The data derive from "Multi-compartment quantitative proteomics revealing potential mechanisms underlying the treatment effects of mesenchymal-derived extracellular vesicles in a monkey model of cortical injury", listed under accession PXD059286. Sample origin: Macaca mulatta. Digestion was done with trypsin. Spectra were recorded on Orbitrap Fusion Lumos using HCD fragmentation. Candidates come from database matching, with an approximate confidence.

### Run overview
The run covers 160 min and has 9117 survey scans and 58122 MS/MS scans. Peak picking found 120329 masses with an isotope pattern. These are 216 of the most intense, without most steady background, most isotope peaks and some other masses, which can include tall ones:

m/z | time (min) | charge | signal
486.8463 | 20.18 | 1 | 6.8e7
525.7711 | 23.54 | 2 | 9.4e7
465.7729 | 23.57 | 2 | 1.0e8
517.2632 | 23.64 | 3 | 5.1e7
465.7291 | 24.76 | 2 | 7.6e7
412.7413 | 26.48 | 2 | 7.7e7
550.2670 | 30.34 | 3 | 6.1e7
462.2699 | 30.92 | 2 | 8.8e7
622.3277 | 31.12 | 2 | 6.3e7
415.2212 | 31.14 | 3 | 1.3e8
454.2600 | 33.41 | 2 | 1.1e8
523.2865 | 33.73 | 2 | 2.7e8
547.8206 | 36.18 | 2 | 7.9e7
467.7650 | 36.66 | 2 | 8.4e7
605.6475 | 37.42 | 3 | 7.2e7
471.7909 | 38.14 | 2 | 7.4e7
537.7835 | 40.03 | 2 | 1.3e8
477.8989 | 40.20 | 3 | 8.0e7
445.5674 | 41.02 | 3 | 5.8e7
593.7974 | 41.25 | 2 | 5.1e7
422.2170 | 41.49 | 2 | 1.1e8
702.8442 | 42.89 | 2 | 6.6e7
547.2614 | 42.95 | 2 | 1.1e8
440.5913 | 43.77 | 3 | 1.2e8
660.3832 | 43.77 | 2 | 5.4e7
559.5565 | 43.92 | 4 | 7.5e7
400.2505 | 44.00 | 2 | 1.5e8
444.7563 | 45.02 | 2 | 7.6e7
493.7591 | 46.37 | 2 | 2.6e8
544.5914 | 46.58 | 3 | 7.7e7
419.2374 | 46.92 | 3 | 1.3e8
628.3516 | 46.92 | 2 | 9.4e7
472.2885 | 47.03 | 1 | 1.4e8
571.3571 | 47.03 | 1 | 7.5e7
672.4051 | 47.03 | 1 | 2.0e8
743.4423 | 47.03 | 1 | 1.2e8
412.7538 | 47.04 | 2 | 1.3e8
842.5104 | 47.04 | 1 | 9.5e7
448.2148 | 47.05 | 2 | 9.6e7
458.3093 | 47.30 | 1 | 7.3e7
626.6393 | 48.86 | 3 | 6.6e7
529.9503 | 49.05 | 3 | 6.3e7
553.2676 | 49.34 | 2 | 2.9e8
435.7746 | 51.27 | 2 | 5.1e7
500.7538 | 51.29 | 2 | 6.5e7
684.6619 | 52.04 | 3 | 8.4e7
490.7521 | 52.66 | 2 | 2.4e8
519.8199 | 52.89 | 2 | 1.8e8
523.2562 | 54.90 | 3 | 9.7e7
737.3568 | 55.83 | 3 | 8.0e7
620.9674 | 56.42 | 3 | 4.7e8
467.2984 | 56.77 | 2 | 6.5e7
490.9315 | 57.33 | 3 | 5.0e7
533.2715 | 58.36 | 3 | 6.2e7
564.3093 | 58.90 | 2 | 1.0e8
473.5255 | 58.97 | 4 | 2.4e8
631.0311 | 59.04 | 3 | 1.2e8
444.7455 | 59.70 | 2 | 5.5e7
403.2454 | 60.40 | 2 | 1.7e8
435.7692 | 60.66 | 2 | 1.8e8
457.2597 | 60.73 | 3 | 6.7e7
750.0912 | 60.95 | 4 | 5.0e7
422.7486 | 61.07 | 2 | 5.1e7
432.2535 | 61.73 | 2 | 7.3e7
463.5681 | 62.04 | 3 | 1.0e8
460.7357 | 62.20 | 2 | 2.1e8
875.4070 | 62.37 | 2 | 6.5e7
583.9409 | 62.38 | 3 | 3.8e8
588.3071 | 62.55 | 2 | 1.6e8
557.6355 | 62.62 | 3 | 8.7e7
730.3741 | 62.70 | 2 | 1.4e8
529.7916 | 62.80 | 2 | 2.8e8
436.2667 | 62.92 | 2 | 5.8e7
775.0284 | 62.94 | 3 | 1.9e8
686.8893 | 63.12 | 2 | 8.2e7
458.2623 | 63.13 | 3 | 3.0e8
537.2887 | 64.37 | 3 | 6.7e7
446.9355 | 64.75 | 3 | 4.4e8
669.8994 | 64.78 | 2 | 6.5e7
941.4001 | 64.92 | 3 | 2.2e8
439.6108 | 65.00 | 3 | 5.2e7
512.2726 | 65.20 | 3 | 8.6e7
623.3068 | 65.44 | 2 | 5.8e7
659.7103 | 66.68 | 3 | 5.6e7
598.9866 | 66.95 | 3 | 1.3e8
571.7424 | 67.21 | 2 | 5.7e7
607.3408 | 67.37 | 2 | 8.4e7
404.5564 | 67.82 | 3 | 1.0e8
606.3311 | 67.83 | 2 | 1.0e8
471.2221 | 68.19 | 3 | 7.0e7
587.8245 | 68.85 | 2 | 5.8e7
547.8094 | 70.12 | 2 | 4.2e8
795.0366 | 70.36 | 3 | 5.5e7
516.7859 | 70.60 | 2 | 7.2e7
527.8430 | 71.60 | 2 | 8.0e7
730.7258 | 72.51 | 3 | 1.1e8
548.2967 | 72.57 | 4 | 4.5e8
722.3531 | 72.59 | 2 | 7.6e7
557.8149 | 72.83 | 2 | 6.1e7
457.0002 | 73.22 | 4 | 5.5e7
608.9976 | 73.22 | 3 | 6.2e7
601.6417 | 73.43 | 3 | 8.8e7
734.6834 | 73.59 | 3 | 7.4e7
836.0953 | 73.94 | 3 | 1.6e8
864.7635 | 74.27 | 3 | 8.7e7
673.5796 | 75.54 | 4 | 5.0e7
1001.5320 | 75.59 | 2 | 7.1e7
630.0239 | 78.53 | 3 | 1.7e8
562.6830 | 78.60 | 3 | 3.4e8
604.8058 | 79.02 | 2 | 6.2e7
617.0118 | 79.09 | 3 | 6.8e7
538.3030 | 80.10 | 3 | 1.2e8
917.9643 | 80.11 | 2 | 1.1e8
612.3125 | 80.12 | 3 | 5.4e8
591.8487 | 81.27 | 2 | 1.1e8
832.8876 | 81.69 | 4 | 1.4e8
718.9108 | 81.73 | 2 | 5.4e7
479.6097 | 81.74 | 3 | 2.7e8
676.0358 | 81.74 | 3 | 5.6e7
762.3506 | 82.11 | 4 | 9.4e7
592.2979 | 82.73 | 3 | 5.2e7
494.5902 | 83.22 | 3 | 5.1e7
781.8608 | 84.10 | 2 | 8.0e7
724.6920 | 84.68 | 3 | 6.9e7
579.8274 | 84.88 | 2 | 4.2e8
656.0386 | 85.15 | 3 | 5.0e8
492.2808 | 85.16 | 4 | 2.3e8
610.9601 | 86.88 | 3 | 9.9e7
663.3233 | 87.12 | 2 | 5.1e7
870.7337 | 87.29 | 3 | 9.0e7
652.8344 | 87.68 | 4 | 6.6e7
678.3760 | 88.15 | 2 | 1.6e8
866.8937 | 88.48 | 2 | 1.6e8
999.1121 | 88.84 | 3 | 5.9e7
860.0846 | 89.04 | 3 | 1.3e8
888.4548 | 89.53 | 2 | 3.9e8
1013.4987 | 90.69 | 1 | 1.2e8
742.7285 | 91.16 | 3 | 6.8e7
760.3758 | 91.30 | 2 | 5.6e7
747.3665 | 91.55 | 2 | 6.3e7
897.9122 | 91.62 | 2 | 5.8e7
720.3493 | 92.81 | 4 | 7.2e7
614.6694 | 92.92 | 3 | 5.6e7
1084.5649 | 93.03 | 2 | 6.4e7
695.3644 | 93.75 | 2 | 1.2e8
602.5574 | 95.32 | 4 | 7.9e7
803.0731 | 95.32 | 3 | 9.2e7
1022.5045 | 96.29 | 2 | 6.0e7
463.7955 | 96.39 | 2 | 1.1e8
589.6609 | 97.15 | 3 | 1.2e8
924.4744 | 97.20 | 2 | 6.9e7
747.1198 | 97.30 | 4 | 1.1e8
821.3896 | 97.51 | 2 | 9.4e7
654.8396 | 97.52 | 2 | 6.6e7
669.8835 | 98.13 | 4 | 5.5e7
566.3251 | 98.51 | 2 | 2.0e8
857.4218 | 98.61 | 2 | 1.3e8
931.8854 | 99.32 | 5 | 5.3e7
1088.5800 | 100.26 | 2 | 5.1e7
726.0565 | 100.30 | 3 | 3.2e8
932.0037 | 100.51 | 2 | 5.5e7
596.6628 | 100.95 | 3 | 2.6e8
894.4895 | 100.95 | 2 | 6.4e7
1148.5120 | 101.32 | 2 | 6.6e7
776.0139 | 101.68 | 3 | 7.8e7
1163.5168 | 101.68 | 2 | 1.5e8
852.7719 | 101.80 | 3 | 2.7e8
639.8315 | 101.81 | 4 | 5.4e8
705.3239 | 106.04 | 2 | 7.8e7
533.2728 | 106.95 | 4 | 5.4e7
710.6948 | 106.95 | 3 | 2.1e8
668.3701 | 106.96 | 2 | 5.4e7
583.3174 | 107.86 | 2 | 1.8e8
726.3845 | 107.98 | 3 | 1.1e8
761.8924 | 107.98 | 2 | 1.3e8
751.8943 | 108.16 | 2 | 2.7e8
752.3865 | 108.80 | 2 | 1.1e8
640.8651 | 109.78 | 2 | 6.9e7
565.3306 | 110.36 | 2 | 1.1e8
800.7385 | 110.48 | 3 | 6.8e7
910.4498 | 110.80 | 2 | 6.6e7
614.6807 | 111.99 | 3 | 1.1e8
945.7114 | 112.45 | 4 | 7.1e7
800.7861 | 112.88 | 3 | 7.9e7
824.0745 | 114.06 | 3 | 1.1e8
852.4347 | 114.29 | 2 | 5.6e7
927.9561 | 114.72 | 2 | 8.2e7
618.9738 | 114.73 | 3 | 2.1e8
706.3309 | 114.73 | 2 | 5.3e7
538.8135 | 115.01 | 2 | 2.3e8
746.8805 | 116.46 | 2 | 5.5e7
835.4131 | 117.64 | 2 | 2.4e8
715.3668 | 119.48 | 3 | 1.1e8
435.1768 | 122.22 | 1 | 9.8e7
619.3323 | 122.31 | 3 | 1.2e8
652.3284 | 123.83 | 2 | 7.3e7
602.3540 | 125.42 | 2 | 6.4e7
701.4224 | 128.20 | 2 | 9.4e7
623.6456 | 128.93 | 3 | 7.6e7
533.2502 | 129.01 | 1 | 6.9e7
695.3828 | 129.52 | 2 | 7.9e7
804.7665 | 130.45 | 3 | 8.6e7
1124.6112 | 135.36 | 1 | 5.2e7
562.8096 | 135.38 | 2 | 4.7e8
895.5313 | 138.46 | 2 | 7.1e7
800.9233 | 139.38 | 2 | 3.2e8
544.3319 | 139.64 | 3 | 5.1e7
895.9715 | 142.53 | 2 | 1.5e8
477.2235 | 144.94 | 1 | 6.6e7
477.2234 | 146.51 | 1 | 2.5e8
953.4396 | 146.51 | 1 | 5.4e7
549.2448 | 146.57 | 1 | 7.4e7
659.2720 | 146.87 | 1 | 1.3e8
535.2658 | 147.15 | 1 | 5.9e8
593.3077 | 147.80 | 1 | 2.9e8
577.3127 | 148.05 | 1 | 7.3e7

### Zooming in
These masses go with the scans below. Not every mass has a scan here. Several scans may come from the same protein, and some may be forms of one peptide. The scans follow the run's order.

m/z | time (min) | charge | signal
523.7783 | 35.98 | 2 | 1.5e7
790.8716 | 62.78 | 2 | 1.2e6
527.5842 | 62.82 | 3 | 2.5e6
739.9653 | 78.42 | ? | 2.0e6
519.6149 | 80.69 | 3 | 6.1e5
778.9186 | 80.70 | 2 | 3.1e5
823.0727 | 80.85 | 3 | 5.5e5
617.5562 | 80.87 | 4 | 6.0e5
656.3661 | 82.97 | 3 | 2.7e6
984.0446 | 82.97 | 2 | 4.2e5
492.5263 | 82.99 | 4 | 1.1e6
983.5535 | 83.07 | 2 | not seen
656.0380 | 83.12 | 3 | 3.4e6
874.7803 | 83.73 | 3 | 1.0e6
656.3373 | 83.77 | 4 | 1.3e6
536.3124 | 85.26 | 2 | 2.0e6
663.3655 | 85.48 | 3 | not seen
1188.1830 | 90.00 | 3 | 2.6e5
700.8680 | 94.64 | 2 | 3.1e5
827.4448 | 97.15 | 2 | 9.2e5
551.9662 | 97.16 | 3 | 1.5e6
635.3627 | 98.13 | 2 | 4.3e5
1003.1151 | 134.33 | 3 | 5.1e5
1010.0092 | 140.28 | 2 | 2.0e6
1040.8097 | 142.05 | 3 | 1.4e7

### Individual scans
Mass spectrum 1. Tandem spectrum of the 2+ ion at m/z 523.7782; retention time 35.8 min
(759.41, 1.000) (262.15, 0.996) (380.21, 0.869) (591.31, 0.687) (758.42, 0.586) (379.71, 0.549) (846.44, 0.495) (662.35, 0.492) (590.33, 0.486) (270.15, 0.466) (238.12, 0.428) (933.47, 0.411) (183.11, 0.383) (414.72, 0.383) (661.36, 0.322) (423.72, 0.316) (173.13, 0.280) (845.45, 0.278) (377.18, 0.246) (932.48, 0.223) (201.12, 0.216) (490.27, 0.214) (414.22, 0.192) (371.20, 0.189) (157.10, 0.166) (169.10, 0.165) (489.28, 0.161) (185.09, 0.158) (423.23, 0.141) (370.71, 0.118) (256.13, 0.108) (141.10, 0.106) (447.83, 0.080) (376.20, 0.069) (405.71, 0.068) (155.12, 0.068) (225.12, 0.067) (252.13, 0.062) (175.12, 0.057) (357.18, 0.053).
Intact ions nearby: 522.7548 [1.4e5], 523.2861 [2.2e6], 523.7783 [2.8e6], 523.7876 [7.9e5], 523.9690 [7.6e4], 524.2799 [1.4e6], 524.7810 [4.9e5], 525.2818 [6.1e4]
Peptide: SLSPSKGENK [45%]
From: Membrane-associated guanylate kinase, WW and PDZ domain-containing protein 3 (MAGI3, F7DWC1), if the peptide is right
Fragment ions:
ion	m/z
int(SP-CO)	157.10
a2	173.13
b2-H2O	183.11
int(SP)	185.09
b2	201.12
b3-H2O	270.15
y7-H2O++	371.20
y7++	380.21
y8-H2O++	414.72
y8++	423.72
y6	662.35
y7	759.41
y8	846.44
Looks chimeric with: LSSPATLNSR, 2+, precursor 523.29. Ions: y1 175.12, y2 262.15, y3 376.20, y4 489.28, y5 590.33, y6 661.36, y7 758.42, y8 845.45, y9 932.48

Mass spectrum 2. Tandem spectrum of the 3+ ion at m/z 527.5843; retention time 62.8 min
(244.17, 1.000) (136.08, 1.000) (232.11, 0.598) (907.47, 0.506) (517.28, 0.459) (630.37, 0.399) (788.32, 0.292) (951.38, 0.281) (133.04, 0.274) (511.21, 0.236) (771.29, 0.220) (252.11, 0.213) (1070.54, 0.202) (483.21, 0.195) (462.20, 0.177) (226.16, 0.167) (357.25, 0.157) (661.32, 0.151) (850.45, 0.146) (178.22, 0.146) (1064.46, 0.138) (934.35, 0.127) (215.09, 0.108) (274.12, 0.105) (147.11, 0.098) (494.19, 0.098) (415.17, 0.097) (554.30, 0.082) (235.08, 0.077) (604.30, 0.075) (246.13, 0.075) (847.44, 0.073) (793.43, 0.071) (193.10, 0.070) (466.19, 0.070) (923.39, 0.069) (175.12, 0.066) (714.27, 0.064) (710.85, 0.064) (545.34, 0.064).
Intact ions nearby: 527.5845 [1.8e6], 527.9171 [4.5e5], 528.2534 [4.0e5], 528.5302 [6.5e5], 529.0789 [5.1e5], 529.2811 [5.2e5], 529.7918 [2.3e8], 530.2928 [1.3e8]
Peptide: C[Carbamidomethyl]VNHYGGYLC[Carbamidomethyl]LPK [99%]
From: EGF-containing fibulin-like extracellular matrix protein 1 (EGK_05341, A0A8J8Y7K4)
Fragment ions:
ion	m/z
a1	133.04
imm Y	136.08
y1	147.11
y2-H2O	226.16
a2	232.11
y2	244.17
int(LC[Carbamidomethyl]-CO)	246.13
int(NH)	252.11
int(LC[Carbamidomethyl])	274.12
y3	357.25
int(NHY)	415.17
a4	483.21
b4-NH3	494.19
b4	511.21
y4	517.28
y10++	604.30
y5	630.37
y11++	661.32
y12++	710.85
b6-NH3	714.27
b7-NH3	771.29
b7	788.32
y6	793.43
y7	850.45
y8	907.47
a8	923.39
b8-NH3	934.35
b8	951.38
b9	1064.46
y9	1070.54

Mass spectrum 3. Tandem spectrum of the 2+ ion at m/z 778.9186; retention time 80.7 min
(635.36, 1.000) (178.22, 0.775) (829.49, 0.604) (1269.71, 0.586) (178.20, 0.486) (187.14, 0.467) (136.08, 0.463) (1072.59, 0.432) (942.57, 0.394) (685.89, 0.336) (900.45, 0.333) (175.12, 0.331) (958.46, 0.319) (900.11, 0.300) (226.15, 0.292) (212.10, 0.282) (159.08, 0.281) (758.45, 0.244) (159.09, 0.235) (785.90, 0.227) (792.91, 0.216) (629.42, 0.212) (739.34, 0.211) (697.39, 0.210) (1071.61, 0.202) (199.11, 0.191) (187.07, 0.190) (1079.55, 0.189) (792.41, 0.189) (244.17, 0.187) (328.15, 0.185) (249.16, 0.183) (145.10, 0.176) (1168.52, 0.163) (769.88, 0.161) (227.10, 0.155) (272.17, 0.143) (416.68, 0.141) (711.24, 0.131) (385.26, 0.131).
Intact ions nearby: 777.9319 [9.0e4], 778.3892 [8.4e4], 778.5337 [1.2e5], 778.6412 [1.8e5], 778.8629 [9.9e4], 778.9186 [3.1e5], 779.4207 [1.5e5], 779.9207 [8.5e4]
Peptide: DATPTELAELVNKR [99%]
From: Vitamin D-binding protein (GC, G7MT44)
Fragment ions:
ion	m/z
a2	159.08
y1	175.12
b2	187.07
int(PTE)	328.15
y11++	635.36
y12++	685.89
y6	758.45
y7	829.49
y8	942.57
y9	1071.61
y11	1269.71

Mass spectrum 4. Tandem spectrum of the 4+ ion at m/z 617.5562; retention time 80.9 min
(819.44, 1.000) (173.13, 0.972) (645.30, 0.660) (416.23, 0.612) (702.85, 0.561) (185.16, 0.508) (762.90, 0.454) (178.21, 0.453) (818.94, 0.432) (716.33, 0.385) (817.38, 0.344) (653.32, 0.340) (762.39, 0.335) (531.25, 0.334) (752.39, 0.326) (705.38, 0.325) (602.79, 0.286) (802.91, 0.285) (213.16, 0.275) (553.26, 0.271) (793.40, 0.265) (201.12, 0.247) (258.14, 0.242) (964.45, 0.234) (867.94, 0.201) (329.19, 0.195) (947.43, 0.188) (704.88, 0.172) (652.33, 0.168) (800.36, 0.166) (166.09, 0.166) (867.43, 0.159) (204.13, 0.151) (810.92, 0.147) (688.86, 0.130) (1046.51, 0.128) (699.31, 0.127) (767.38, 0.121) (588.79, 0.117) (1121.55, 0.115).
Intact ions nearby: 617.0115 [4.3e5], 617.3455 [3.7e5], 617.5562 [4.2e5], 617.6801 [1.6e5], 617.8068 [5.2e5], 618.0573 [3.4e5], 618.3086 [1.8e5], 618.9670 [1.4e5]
Peptide: SLGISPFHEHAEVVFTANDSGPR [99%]
From: Transthyretin (TTR, A0A5F8AU90)
Fragment ions:
ion	m/z
a2	173.13
b2	201.12
b3	258.14
y3	329.19
y4	416.23
y5	531.25
b11++	588.79
y6	645.30
b12++	653.32
y7-NH3	699.31
b13++	702.85
y7	716.33
b14++	752.39
y8-NH3	800.36
y8	817.38
b16-H2O++	867.43
b16-H2O++ M+1	867.94
y9-NH3	947.43
y9	964.45

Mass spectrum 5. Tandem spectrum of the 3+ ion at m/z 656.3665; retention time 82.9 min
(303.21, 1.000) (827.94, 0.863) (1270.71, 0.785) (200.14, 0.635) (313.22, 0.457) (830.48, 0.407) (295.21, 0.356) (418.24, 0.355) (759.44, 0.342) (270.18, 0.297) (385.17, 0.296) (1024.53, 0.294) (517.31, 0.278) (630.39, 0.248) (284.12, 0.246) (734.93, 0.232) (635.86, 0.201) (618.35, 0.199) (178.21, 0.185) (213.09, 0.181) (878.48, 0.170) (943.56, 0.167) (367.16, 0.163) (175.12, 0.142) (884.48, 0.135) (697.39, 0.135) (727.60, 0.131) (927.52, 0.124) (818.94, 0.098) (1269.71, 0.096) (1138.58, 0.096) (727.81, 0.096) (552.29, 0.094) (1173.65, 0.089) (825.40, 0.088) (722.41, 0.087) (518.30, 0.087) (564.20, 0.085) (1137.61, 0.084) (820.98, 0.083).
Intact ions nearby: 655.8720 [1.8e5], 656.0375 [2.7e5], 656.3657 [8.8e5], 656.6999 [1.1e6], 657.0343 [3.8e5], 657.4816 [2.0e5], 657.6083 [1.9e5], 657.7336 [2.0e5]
Peptide: AKLPDATPTELAELVN[Deamidated]KR [99%]
From: Vitamin D-binding protein (GC, G7MT44)
Fragment ions:
ion	m/z
y1	175.12
b2	200.14
int(PD)	213.09
int(PDA)	284.12
b3-H2O	295.21
y2	303.21
b3	313.22
int(PDAT)	385.17
y3	418.24
y4	517.31
y15+++	552.29
y5	630.39
y11++	635.86
b7	697.39
y6	759.44
y15-H2O++	818.94
y15++	827.94
y7	830.48
y16++	884.48
y8	943.56
b10	1024.53
b11	1137.61
y10	1173.65
y11	1270.71

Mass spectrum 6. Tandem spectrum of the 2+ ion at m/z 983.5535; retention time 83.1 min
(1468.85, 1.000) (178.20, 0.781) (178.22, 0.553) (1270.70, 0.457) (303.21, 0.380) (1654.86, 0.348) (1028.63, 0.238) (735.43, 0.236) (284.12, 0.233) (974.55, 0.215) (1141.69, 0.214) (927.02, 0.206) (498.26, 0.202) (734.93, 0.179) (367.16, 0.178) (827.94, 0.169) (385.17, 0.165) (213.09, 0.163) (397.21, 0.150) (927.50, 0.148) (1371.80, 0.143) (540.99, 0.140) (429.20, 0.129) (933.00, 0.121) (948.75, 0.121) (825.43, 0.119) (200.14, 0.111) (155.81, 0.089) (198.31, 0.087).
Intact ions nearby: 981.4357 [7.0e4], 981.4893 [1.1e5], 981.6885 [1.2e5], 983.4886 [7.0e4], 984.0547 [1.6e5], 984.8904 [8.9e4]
Peptide: LPDATPTELAELVNKRAK [90%]
From: Vitamin D-binding protein (GC, G7MT44)
Fragment ions:
ion	m/z
y2-H2O	200.14
int(PDA)	284.12
int(PDAT)	385.17
b4	397.21
int(TPTE)	429.20
b5	498.26
y13++	734.93
y13++ M+1	735.43
y17++	927.02
precursor-H2O++	974.55
y9	1028.63
y10	1141.69
y12	1371.80
y13	1468.85

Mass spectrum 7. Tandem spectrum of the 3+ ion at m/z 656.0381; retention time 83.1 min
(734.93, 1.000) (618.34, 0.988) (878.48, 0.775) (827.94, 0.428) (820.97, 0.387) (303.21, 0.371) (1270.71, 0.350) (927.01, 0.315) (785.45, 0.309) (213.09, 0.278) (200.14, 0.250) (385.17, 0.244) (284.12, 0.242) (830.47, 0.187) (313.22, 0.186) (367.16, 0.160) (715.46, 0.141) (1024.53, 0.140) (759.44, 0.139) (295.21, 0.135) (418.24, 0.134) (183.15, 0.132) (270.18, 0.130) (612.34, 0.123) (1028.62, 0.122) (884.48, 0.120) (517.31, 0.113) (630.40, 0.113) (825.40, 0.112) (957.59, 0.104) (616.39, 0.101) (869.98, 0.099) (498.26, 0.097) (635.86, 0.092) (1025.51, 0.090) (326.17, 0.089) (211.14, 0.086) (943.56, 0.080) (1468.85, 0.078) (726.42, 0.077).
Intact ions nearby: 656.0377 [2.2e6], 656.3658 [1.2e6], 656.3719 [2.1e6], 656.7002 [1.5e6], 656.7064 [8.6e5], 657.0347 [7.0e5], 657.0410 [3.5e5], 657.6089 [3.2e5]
The same neutral mass as scan 6, at another charge and at about the same time. The peaks in common include scan 6's b5, y9, y13, y13++ and y17++.
Peptide: LPDATPTELAELVNKRAK [99%]
From: Vitamin D-binding protein (GC, G7MT44)
Fragment ions:
ion	m/z
a2	183.15
y2-H2O	200.14
b2	211.14
int(PD)	213.09
int(PDA)	284.12
b3	326.17
int(PDAT)	385.17
b5	498.26
y5	616.39
y17+++	618.34
y6	715.46
y13-NH3++	726.42
y13++	734.93
y14++	785.45
y15++	820.97
b8	825.40
y16-NH3++	869.98
y16++	878.48
y17++	927.01
y8	957.59
y9	1028.62
y13	1468.85

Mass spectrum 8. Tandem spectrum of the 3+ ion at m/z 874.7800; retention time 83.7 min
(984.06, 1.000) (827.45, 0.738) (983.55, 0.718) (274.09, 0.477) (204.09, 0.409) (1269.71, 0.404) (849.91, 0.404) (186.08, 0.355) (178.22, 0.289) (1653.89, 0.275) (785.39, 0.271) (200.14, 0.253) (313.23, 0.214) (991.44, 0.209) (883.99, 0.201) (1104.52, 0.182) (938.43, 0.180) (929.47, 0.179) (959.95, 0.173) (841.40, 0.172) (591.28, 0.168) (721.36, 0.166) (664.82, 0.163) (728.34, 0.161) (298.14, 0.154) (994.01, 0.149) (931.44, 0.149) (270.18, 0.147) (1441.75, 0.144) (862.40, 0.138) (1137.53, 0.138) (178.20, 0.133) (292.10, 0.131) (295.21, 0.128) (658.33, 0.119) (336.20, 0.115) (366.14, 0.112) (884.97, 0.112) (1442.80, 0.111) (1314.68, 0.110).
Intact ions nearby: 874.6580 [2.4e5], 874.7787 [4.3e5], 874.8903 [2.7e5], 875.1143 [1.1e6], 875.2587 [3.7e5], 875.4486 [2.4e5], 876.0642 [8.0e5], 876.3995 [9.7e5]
Peptide: not identified

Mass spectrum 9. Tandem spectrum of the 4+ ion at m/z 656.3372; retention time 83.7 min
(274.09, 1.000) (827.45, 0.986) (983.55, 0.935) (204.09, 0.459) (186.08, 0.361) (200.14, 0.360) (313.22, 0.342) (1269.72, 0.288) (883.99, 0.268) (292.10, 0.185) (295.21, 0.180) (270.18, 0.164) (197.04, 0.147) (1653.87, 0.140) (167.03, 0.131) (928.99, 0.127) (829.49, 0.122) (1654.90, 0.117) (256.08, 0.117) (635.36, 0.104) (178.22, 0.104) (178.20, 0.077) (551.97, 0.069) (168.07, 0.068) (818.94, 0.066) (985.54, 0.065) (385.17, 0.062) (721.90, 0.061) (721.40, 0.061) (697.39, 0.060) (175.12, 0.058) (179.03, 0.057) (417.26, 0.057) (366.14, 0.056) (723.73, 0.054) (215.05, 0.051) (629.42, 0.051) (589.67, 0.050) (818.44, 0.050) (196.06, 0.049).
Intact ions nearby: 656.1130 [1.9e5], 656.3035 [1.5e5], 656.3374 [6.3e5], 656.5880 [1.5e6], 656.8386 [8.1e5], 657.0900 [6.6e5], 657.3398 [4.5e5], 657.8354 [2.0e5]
Peptide: AKLPDATPTELAELVNKR plus O-linked sugar of composition HexNAc1Hex1NeuAc1 (+656.228 Da), site not determined [90%]
From: Vitamin D-binding protein (GC, G7MT44)
Fragment ions:
ion	m/z
HexNAc-2H2O	168.07
y1	175.12
HexNAc-H2O	186.08
b2	200.14
HexNAc	204.09
NeuAc-H2O	274.09
NeuAc	292.10
b3-H2O	295.21
b3	313.22
HexHexNAc	366.14
int(PDAT)	385.17
y3	417.26
y15+++	551.97
y16+++	589.67
y5	629.42
y11++	635.36
b7	697.39
y13++	721.40
y13++ M+1	721.90
Y1+++	723.73
y15-H2O++	818.44
y15-NH3++	818.94
y15++	827.45
y7	829.49
y16++	883.99
Y0++	983.55
y11	1269.72
y15	1653.87

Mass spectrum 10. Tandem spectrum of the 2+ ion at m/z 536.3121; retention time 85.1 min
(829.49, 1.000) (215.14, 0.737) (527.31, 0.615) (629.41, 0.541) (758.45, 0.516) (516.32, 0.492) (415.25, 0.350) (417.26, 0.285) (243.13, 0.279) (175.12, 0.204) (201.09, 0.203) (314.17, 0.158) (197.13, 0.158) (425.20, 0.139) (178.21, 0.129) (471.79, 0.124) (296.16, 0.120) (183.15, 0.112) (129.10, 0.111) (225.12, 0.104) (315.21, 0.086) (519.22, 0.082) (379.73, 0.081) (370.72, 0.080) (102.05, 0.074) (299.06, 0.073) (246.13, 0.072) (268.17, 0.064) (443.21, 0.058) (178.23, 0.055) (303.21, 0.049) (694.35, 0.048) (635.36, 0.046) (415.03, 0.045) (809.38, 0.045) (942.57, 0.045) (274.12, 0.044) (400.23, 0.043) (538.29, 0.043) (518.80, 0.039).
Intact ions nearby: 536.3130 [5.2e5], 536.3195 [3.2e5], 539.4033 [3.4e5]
Relative to scan 3, this peptide measures about 485.21 Da lighter. The peaks in common include scan 3's y1, y6, y7 and y8.
Peptide: ELAELVNKR [99%]
From: Vitamin D-binding protein (GC, G7MT44)
Fragment ions:
ion	m/z
a1	102.05
y1	175.12
int(AE)	201.09
a2	215.14
b2-H2O	225.12
b2	243.13
b3-H2O	296.16
y2	303.21
b3	314.17
y5++	315.21
y6-H2O++	370.72
y6++	379.73
y3-NH3	400.23
y7++	415.25
y3	417.26
b4-H2O	425.20
b4	443.21
y8++	471.79
y4	516.32
precursor-H2O++	527.31
b5-H2O	538.29
y5	629.41
y6	758.45
y7	829.49
y8	942.57

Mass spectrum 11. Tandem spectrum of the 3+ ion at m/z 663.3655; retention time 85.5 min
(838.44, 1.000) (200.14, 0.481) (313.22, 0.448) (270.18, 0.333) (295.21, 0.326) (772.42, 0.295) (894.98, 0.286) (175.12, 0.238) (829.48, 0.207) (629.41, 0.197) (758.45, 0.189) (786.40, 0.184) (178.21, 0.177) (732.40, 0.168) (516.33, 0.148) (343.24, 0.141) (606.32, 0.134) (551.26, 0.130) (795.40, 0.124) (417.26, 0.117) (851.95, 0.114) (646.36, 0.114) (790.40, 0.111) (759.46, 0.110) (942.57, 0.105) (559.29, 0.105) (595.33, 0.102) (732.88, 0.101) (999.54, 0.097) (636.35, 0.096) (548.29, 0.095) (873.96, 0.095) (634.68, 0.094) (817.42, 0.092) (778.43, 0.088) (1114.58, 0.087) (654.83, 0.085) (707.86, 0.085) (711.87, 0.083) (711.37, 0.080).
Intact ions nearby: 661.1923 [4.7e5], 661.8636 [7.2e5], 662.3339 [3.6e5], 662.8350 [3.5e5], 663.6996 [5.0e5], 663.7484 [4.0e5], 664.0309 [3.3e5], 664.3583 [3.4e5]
Relative to scan 5, this peptide measures about 21.00 Da heavier. Shared peaks include scan 5's b2, b3 and y1. Shifted by that mass, divided by the ion's charge: that scan's y15++ to 838.44, y15+++ to 559.29, y16++ to 894.98.
Peptide: AKLPDATPTELAELVNKR with a sodium ion in place of a proton (+21.982 Da); the site is not settled [90%]
From: Vitamin D-binding protein (GC, G7MT44)
Fragment ions:
ion	m/z
y1	175.12
b2	200.14
b3-H2O	295.21
b3	313.22
y3	417.26
y4	516.33
y15+++	559.29
y5	629.41
y13++	732.40
y6	758.45
y7	829.48
y15++	838.44
y16++	894.98
y8	942.57

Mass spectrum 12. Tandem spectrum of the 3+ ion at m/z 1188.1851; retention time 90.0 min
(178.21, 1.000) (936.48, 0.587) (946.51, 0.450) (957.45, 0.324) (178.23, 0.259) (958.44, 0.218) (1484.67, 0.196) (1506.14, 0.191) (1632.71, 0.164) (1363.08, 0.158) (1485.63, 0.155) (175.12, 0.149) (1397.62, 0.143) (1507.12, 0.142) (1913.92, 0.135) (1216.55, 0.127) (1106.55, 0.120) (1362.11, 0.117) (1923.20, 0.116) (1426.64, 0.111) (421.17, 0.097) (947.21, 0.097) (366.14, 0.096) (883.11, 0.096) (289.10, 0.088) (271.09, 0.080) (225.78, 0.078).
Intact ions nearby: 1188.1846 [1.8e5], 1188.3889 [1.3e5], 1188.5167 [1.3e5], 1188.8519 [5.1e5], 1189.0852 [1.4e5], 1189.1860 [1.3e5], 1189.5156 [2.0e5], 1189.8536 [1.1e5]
Peptide: not identified

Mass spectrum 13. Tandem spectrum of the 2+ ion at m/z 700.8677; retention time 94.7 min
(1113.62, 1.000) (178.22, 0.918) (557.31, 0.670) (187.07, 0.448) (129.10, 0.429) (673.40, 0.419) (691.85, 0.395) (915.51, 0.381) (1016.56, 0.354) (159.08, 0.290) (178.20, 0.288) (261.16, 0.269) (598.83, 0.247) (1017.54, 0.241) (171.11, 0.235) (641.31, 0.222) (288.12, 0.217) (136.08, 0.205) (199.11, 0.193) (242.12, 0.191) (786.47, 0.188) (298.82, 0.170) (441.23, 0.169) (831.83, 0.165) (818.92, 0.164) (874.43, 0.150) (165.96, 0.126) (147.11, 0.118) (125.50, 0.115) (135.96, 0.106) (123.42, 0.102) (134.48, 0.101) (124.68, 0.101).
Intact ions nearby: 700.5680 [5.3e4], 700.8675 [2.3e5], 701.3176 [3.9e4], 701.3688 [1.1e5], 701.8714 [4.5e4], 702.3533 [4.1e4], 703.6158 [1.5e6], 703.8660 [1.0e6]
Compared with scan 3, this peptide measures about 156.10 Da lighter. Shared peaks include that scan's b2. Moved by the same mass, divided by the ion's charge: scan 3's y7 to 673.40 (y6 here), y8 to 786.47 (y7 here), y9 to 915.51 (y8 here), y11 to 1113.62 (y10 here), y11++ to 557.31 (y10++ here).
Peptide: DATPTELAELVNK [99%]
From: Vitamin D-binding protein (GC, G7MT44)
Fragment ions:
ion	m/z
y1-H2O	129.10
y1	147.11
a2	159.08
int(TP-CO)	171.11
b2	187.07
int(TP)	199.11
y2	261.16
b3	288.12
int(PTEL)	441.23
y10++	557.31
y11-H2O++	598.83
int(PTELAE)	641.31
y6	673.40
y7	786.47
y8	915.51
y9	1016.56
y10	1113.62

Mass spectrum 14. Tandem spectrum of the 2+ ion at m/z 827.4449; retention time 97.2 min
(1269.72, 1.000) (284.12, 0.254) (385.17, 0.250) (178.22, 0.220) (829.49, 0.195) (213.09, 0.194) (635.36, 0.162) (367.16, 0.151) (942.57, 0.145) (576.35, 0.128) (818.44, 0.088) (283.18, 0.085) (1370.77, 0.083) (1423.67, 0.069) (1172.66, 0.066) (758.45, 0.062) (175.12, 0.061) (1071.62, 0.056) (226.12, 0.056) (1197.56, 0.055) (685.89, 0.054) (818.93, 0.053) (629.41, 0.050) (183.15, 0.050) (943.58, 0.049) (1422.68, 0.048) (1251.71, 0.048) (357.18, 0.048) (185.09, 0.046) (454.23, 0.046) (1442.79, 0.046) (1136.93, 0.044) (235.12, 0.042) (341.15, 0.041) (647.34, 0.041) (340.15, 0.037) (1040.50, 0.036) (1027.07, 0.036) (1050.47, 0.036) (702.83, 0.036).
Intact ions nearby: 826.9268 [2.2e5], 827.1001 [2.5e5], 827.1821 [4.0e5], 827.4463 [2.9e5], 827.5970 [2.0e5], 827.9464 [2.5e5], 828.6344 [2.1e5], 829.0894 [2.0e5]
Against scan 3, the neutral mass is about 97.05 Da heavier. Recurring here: scan 3's y1, y6, y7, y8, y9, y11, y11++ and y12++. Shifted by that mass: scan 3's b2 to 284.12 (b3 here).
Peptide: PDATPTELAELVNKR [99%]
From: Vitamin D-binding protein (GC, G7MT44)
Fragment ions:
ion	m/z
y1	175.12
a2	185.09
b2	213.09
b3	284.12
a4	357.18
b4-H2O	367.16
b4	385.17
y5	629.41
y11++	635.36
y12++	685.89
y6	758.45
precursor-H2O++	818.44
precursor-NH3++	818.93
y7	829.49
y8	942.57
y9	1071.62
y10	1172.66
y11-H2O	1251.71
y11	1269.72
y12	1370.77

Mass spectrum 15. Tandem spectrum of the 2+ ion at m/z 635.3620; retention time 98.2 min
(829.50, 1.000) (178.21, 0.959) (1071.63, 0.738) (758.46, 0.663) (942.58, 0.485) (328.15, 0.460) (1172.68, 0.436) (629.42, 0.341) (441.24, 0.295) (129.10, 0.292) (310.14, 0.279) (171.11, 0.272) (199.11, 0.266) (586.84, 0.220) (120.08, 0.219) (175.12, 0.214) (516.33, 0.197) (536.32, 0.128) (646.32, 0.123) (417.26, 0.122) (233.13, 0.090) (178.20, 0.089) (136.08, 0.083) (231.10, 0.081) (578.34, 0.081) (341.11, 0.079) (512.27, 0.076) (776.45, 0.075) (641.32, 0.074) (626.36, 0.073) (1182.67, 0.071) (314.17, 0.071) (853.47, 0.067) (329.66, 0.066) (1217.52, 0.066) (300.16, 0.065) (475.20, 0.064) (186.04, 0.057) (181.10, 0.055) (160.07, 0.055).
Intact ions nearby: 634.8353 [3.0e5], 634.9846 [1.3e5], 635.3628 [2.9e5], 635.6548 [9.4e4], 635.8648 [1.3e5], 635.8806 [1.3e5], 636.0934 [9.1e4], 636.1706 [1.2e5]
Relative to scan 10, the neutral mass is about 198.10 Da heavier. The peaks in common include that scan's y1, y3, y4, y5, y6, y7 and y8. Moved by the same mass: scan 10's b2 to 441.24 (b4 here), b3 to 512.27 (b5 here), b4 to 641.32 (b6 here).
Peptide: PTELAELVNKR [99%]
From: Vitamin D-binding protein (GC, G7MT44)
Fragment ions:
ion	m/z
a2	171.11
y1	175.12
b2-H2O	181.10
b2	199.11
int(TE)	231.10
a3	300.16
b3-H2O	310.14
int(ELA)	314.17
b3	328.15
y3	417.26
b4	441.24
b5	512.27
y4	516.33
y9++	536.32
y10++	586.84
precursor-H2O++	626.36
y5	629.42
b6	641.32
y6	758.46
y7	829.50
b8	853.47
y8	942.58
y9	1071.63
y10	1172.68

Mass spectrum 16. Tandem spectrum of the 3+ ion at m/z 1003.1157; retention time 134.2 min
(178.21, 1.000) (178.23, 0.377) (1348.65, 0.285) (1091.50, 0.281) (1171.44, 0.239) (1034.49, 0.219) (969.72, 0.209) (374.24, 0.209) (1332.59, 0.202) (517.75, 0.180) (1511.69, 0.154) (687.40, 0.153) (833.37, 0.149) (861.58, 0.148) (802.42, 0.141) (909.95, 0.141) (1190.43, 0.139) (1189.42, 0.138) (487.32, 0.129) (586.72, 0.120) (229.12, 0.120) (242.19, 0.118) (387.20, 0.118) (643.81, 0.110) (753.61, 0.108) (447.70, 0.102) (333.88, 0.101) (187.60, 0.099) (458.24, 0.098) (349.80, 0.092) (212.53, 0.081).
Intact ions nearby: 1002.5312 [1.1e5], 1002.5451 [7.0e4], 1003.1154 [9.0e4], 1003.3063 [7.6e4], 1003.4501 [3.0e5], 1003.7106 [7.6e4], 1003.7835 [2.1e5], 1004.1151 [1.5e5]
Peptide: FASNC[Carbamidomethyl]C[Carbamidomethyl]FTNSPPLYC[Carbamidomethyl]GSEIDAELKNI [90%]
From: Vitamin D-binding protein (GC, G7MT44)
Fragment ions:
ion	m/z
y2-NH3	229.12
y3	374.24
y4	487.32
y6	687.40
y7	802.42
y16++	909.95
b10-H2O	1171.44
b10	1189.42
b10 M+1	1190.43
y12	1348.65
y13	1511.69

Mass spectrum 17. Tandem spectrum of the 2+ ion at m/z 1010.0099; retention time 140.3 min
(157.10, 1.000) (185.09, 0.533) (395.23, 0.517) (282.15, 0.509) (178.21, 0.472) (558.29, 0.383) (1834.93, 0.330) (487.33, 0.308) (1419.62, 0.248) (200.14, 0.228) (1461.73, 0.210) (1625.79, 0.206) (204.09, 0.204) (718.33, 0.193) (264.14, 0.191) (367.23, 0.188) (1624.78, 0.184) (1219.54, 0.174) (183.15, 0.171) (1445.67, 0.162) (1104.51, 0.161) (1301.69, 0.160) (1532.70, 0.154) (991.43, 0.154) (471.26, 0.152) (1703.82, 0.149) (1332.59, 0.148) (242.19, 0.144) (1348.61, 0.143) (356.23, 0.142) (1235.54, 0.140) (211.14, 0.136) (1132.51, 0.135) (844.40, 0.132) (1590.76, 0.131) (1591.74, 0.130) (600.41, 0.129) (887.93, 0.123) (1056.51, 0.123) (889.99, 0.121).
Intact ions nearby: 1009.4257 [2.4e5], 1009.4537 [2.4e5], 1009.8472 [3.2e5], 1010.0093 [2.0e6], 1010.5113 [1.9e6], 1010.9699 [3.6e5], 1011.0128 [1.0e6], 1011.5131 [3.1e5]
Peptide: SPPLYC[Carbamidomethyl]GSEIDAELKNIL [85%]; alternatively PSPLYC[Carbamidomethyl]GSEIDAELKNIL [10%]
The order of two neighbouring residues is in doubt.
From: Vitamin D-binding protein (GC, G7MT44)
Fragment ions, assuming the first:
ion	m/z
a2	157.10
int(PL-CO)	183.15
b2	185.09
int(PL)	211.14
int(LK)	242.19
b3-H2O	264.14
b3	282.15
int(LKN)	356.23
a4	367.23
b4	395.23
int(PPLY)	471.26
y4	487.33
b5	558.29
y5	600.41
b6	718.33
b16++	887.93
b9	991.43
b10	1104.51
b11	1219.54
y12	1301.69
b13	1419.62
y13	1461.73
b14	1532.70
y14	1624.78
y14 M+1	1625.79
y16	1834.93

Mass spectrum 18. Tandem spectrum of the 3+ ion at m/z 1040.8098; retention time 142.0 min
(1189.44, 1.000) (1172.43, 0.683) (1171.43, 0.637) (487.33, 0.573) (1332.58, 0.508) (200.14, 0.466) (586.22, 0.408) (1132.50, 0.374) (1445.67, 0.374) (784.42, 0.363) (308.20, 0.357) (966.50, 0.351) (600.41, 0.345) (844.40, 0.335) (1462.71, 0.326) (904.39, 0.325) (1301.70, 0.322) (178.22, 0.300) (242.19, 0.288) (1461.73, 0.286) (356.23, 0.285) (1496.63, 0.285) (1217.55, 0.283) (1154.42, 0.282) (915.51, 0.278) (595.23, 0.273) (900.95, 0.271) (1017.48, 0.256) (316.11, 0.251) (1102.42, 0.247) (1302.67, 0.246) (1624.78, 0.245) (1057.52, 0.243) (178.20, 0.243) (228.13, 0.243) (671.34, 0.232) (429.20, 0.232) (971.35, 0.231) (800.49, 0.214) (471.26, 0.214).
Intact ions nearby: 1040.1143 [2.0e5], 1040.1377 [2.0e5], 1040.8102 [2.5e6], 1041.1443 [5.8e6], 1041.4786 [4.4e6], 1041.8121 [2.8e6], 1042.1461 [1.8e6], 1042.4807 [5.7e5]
Against scan 16, this peptide measures about 113.08 Da heavier. The peaks in common include that scan's b10. Shifted by that mass: that scan's y3 to 487.33 (y4 here), y4 to 600.41 (y5 here), y6 to 800.49 (y7 here), y7 to 915.51 (y8 here), y12 to 1461.73 (y13 here).
Peptide: FASNC[Carbamidomethyl]C[Carbamidomethyl]FTNSPPLYC[Carbamidomethyl]GSEIDAELKNIL [90%]
From: Vitamin D-binding protein (GC, G7MT44)
Fragment ions:
ion	m/z
int(NI-CO)	200.14
int(NI)	228.13
int(LK)	242.19
int(PPL)	308.20
int(DAE)	316.11
int(LKN)	356.23
int(EIDA)	429.20
int(PPLY)	471.26
y4	487.33
y5	600.41
y7	800.49
y8	915.51
y17++	966.50
b8-NH3	971.35
b9	1102.42
b10-H2O	1171.43
b10-NH3	1172.43
b10	1189.44
y12	1301.70
y13	1461.73
b13	1496.63
y14	1624.78

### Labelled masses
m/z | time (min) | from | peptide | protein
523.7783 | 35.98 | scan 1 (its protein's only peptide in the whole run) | SLSPSKGENK (only a guess) | MAGI3, if the peptide is right (rests on one peptide)
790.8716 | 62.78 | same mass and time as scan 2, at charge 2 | C[Carbamidomethyl]VNHYGGYLC[Carbamidomethyl]LPK | EGF-containing fibulin-like extracellular matrix protein 1 (A0A8J8Y7K4)
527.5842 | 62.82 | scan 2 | C[Carbamidomethyl]VNHYGGYLC[Carbamidomethyl]LPK | EGF-containing fibulin-like extracellular matrix protein 1 (A0A8J8Y7K4)
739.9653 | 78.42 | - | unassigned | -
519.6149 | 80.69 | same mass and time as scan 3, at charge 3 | DATPTELAELVNKR | Vitamin D-binding protein (G7MT44)
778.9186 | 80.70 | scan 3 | DATPTELAELVNKR | Vitamin D-binding protein (G7MT44)
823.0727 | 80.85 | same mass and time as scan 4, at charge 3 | SLGISPFHEHAEVVFTANDSGPR | TTR
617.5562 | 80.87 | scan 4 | SLGISPFHEHAEVVFTANDSGPR | TTR
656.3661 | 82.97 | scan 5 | AKLPDATPTELAELVN[Deamidated]KR | Vitamin D-binding protein (G7MT44)
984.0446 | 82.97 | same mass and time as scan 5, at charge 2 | AKLPDATPTELAELVN[Deamidated]KR | Vitamin D-binding protein (G7MT44)
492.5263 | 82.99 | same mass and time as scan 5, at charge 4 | AKLPDATPTELAELVN[Deamidated]KR | Vitamin D-binding protein (G7MT44)
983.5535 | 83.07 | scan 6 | LPDATPTELAELVNKRAK | Vitamin D-binding protein (G7MT44)
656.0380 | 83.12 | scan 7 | LPDATPTELAELVNKRAK | Vitamin D-binding protein (G7MT44)
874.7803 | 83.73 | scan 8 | unassigned | -
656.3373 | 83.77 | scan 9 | AKLPDATPTELAELVNKR + O-linked sugar of composition HexNAc1Hex1NeuAc1 (+656.228 Da) (site open) | Vitamin D-binding protein (G7MT44)
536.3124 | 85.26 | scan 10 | ELAELVNKR | Vitamin D-binding protein (G7MT44)
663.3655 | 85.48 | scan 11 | AKLPDATPTELAELVNKR with a sodium ion in place of a proton (+21.982 Da); the site is not settled | Vitamin D-binding protein (G7MT44)
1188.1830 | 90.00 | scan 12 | unassigned | -
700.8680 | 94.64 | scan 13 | DATPTELAELVNK | Vitamin D-binding protein (G7MT44)
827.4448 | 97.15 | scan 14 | PDATPTELAELVNKR | Vitamin D-binding protein (G7MT44)
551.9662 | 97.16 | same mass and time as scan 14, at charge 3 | PDATPTELAELVNKR | Vitamin D-binding protein (G7MT44)
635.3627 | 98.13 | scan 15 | PTELAELVNKR | Vitamin D-binding protein (G7MT44)
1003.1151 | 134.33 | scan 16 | FASNC[Carbamidomethyl]C[Carbamidomethyl]FTNSPPLYC[Carbamidomethyl]GSEIDAELKNI | Vitamin D-binding protein (G7MT44)
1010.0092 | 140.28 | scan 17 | SPPLYC[Carbamidomethyl]GSEIDAELKNIL | Vitamin D-binding protein (G7MT44)
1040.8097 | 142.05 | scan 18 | FASNC[Carbamidomethyl]C[Carbamidomethyl]FTNSPPLYC[Carbamidomethyl]GSEIDAELKNIL | Vitamin D-binding protein (G7MT44)

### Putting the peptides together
- Scans 3, 5, 6, 7, 9, 10, 11, 13, 14, 15, 16, 17 and 18: 10 peptides of Vitamin D-binding protein (GC, G7MT44). These scans cover residues 444-490 of its 490 residues.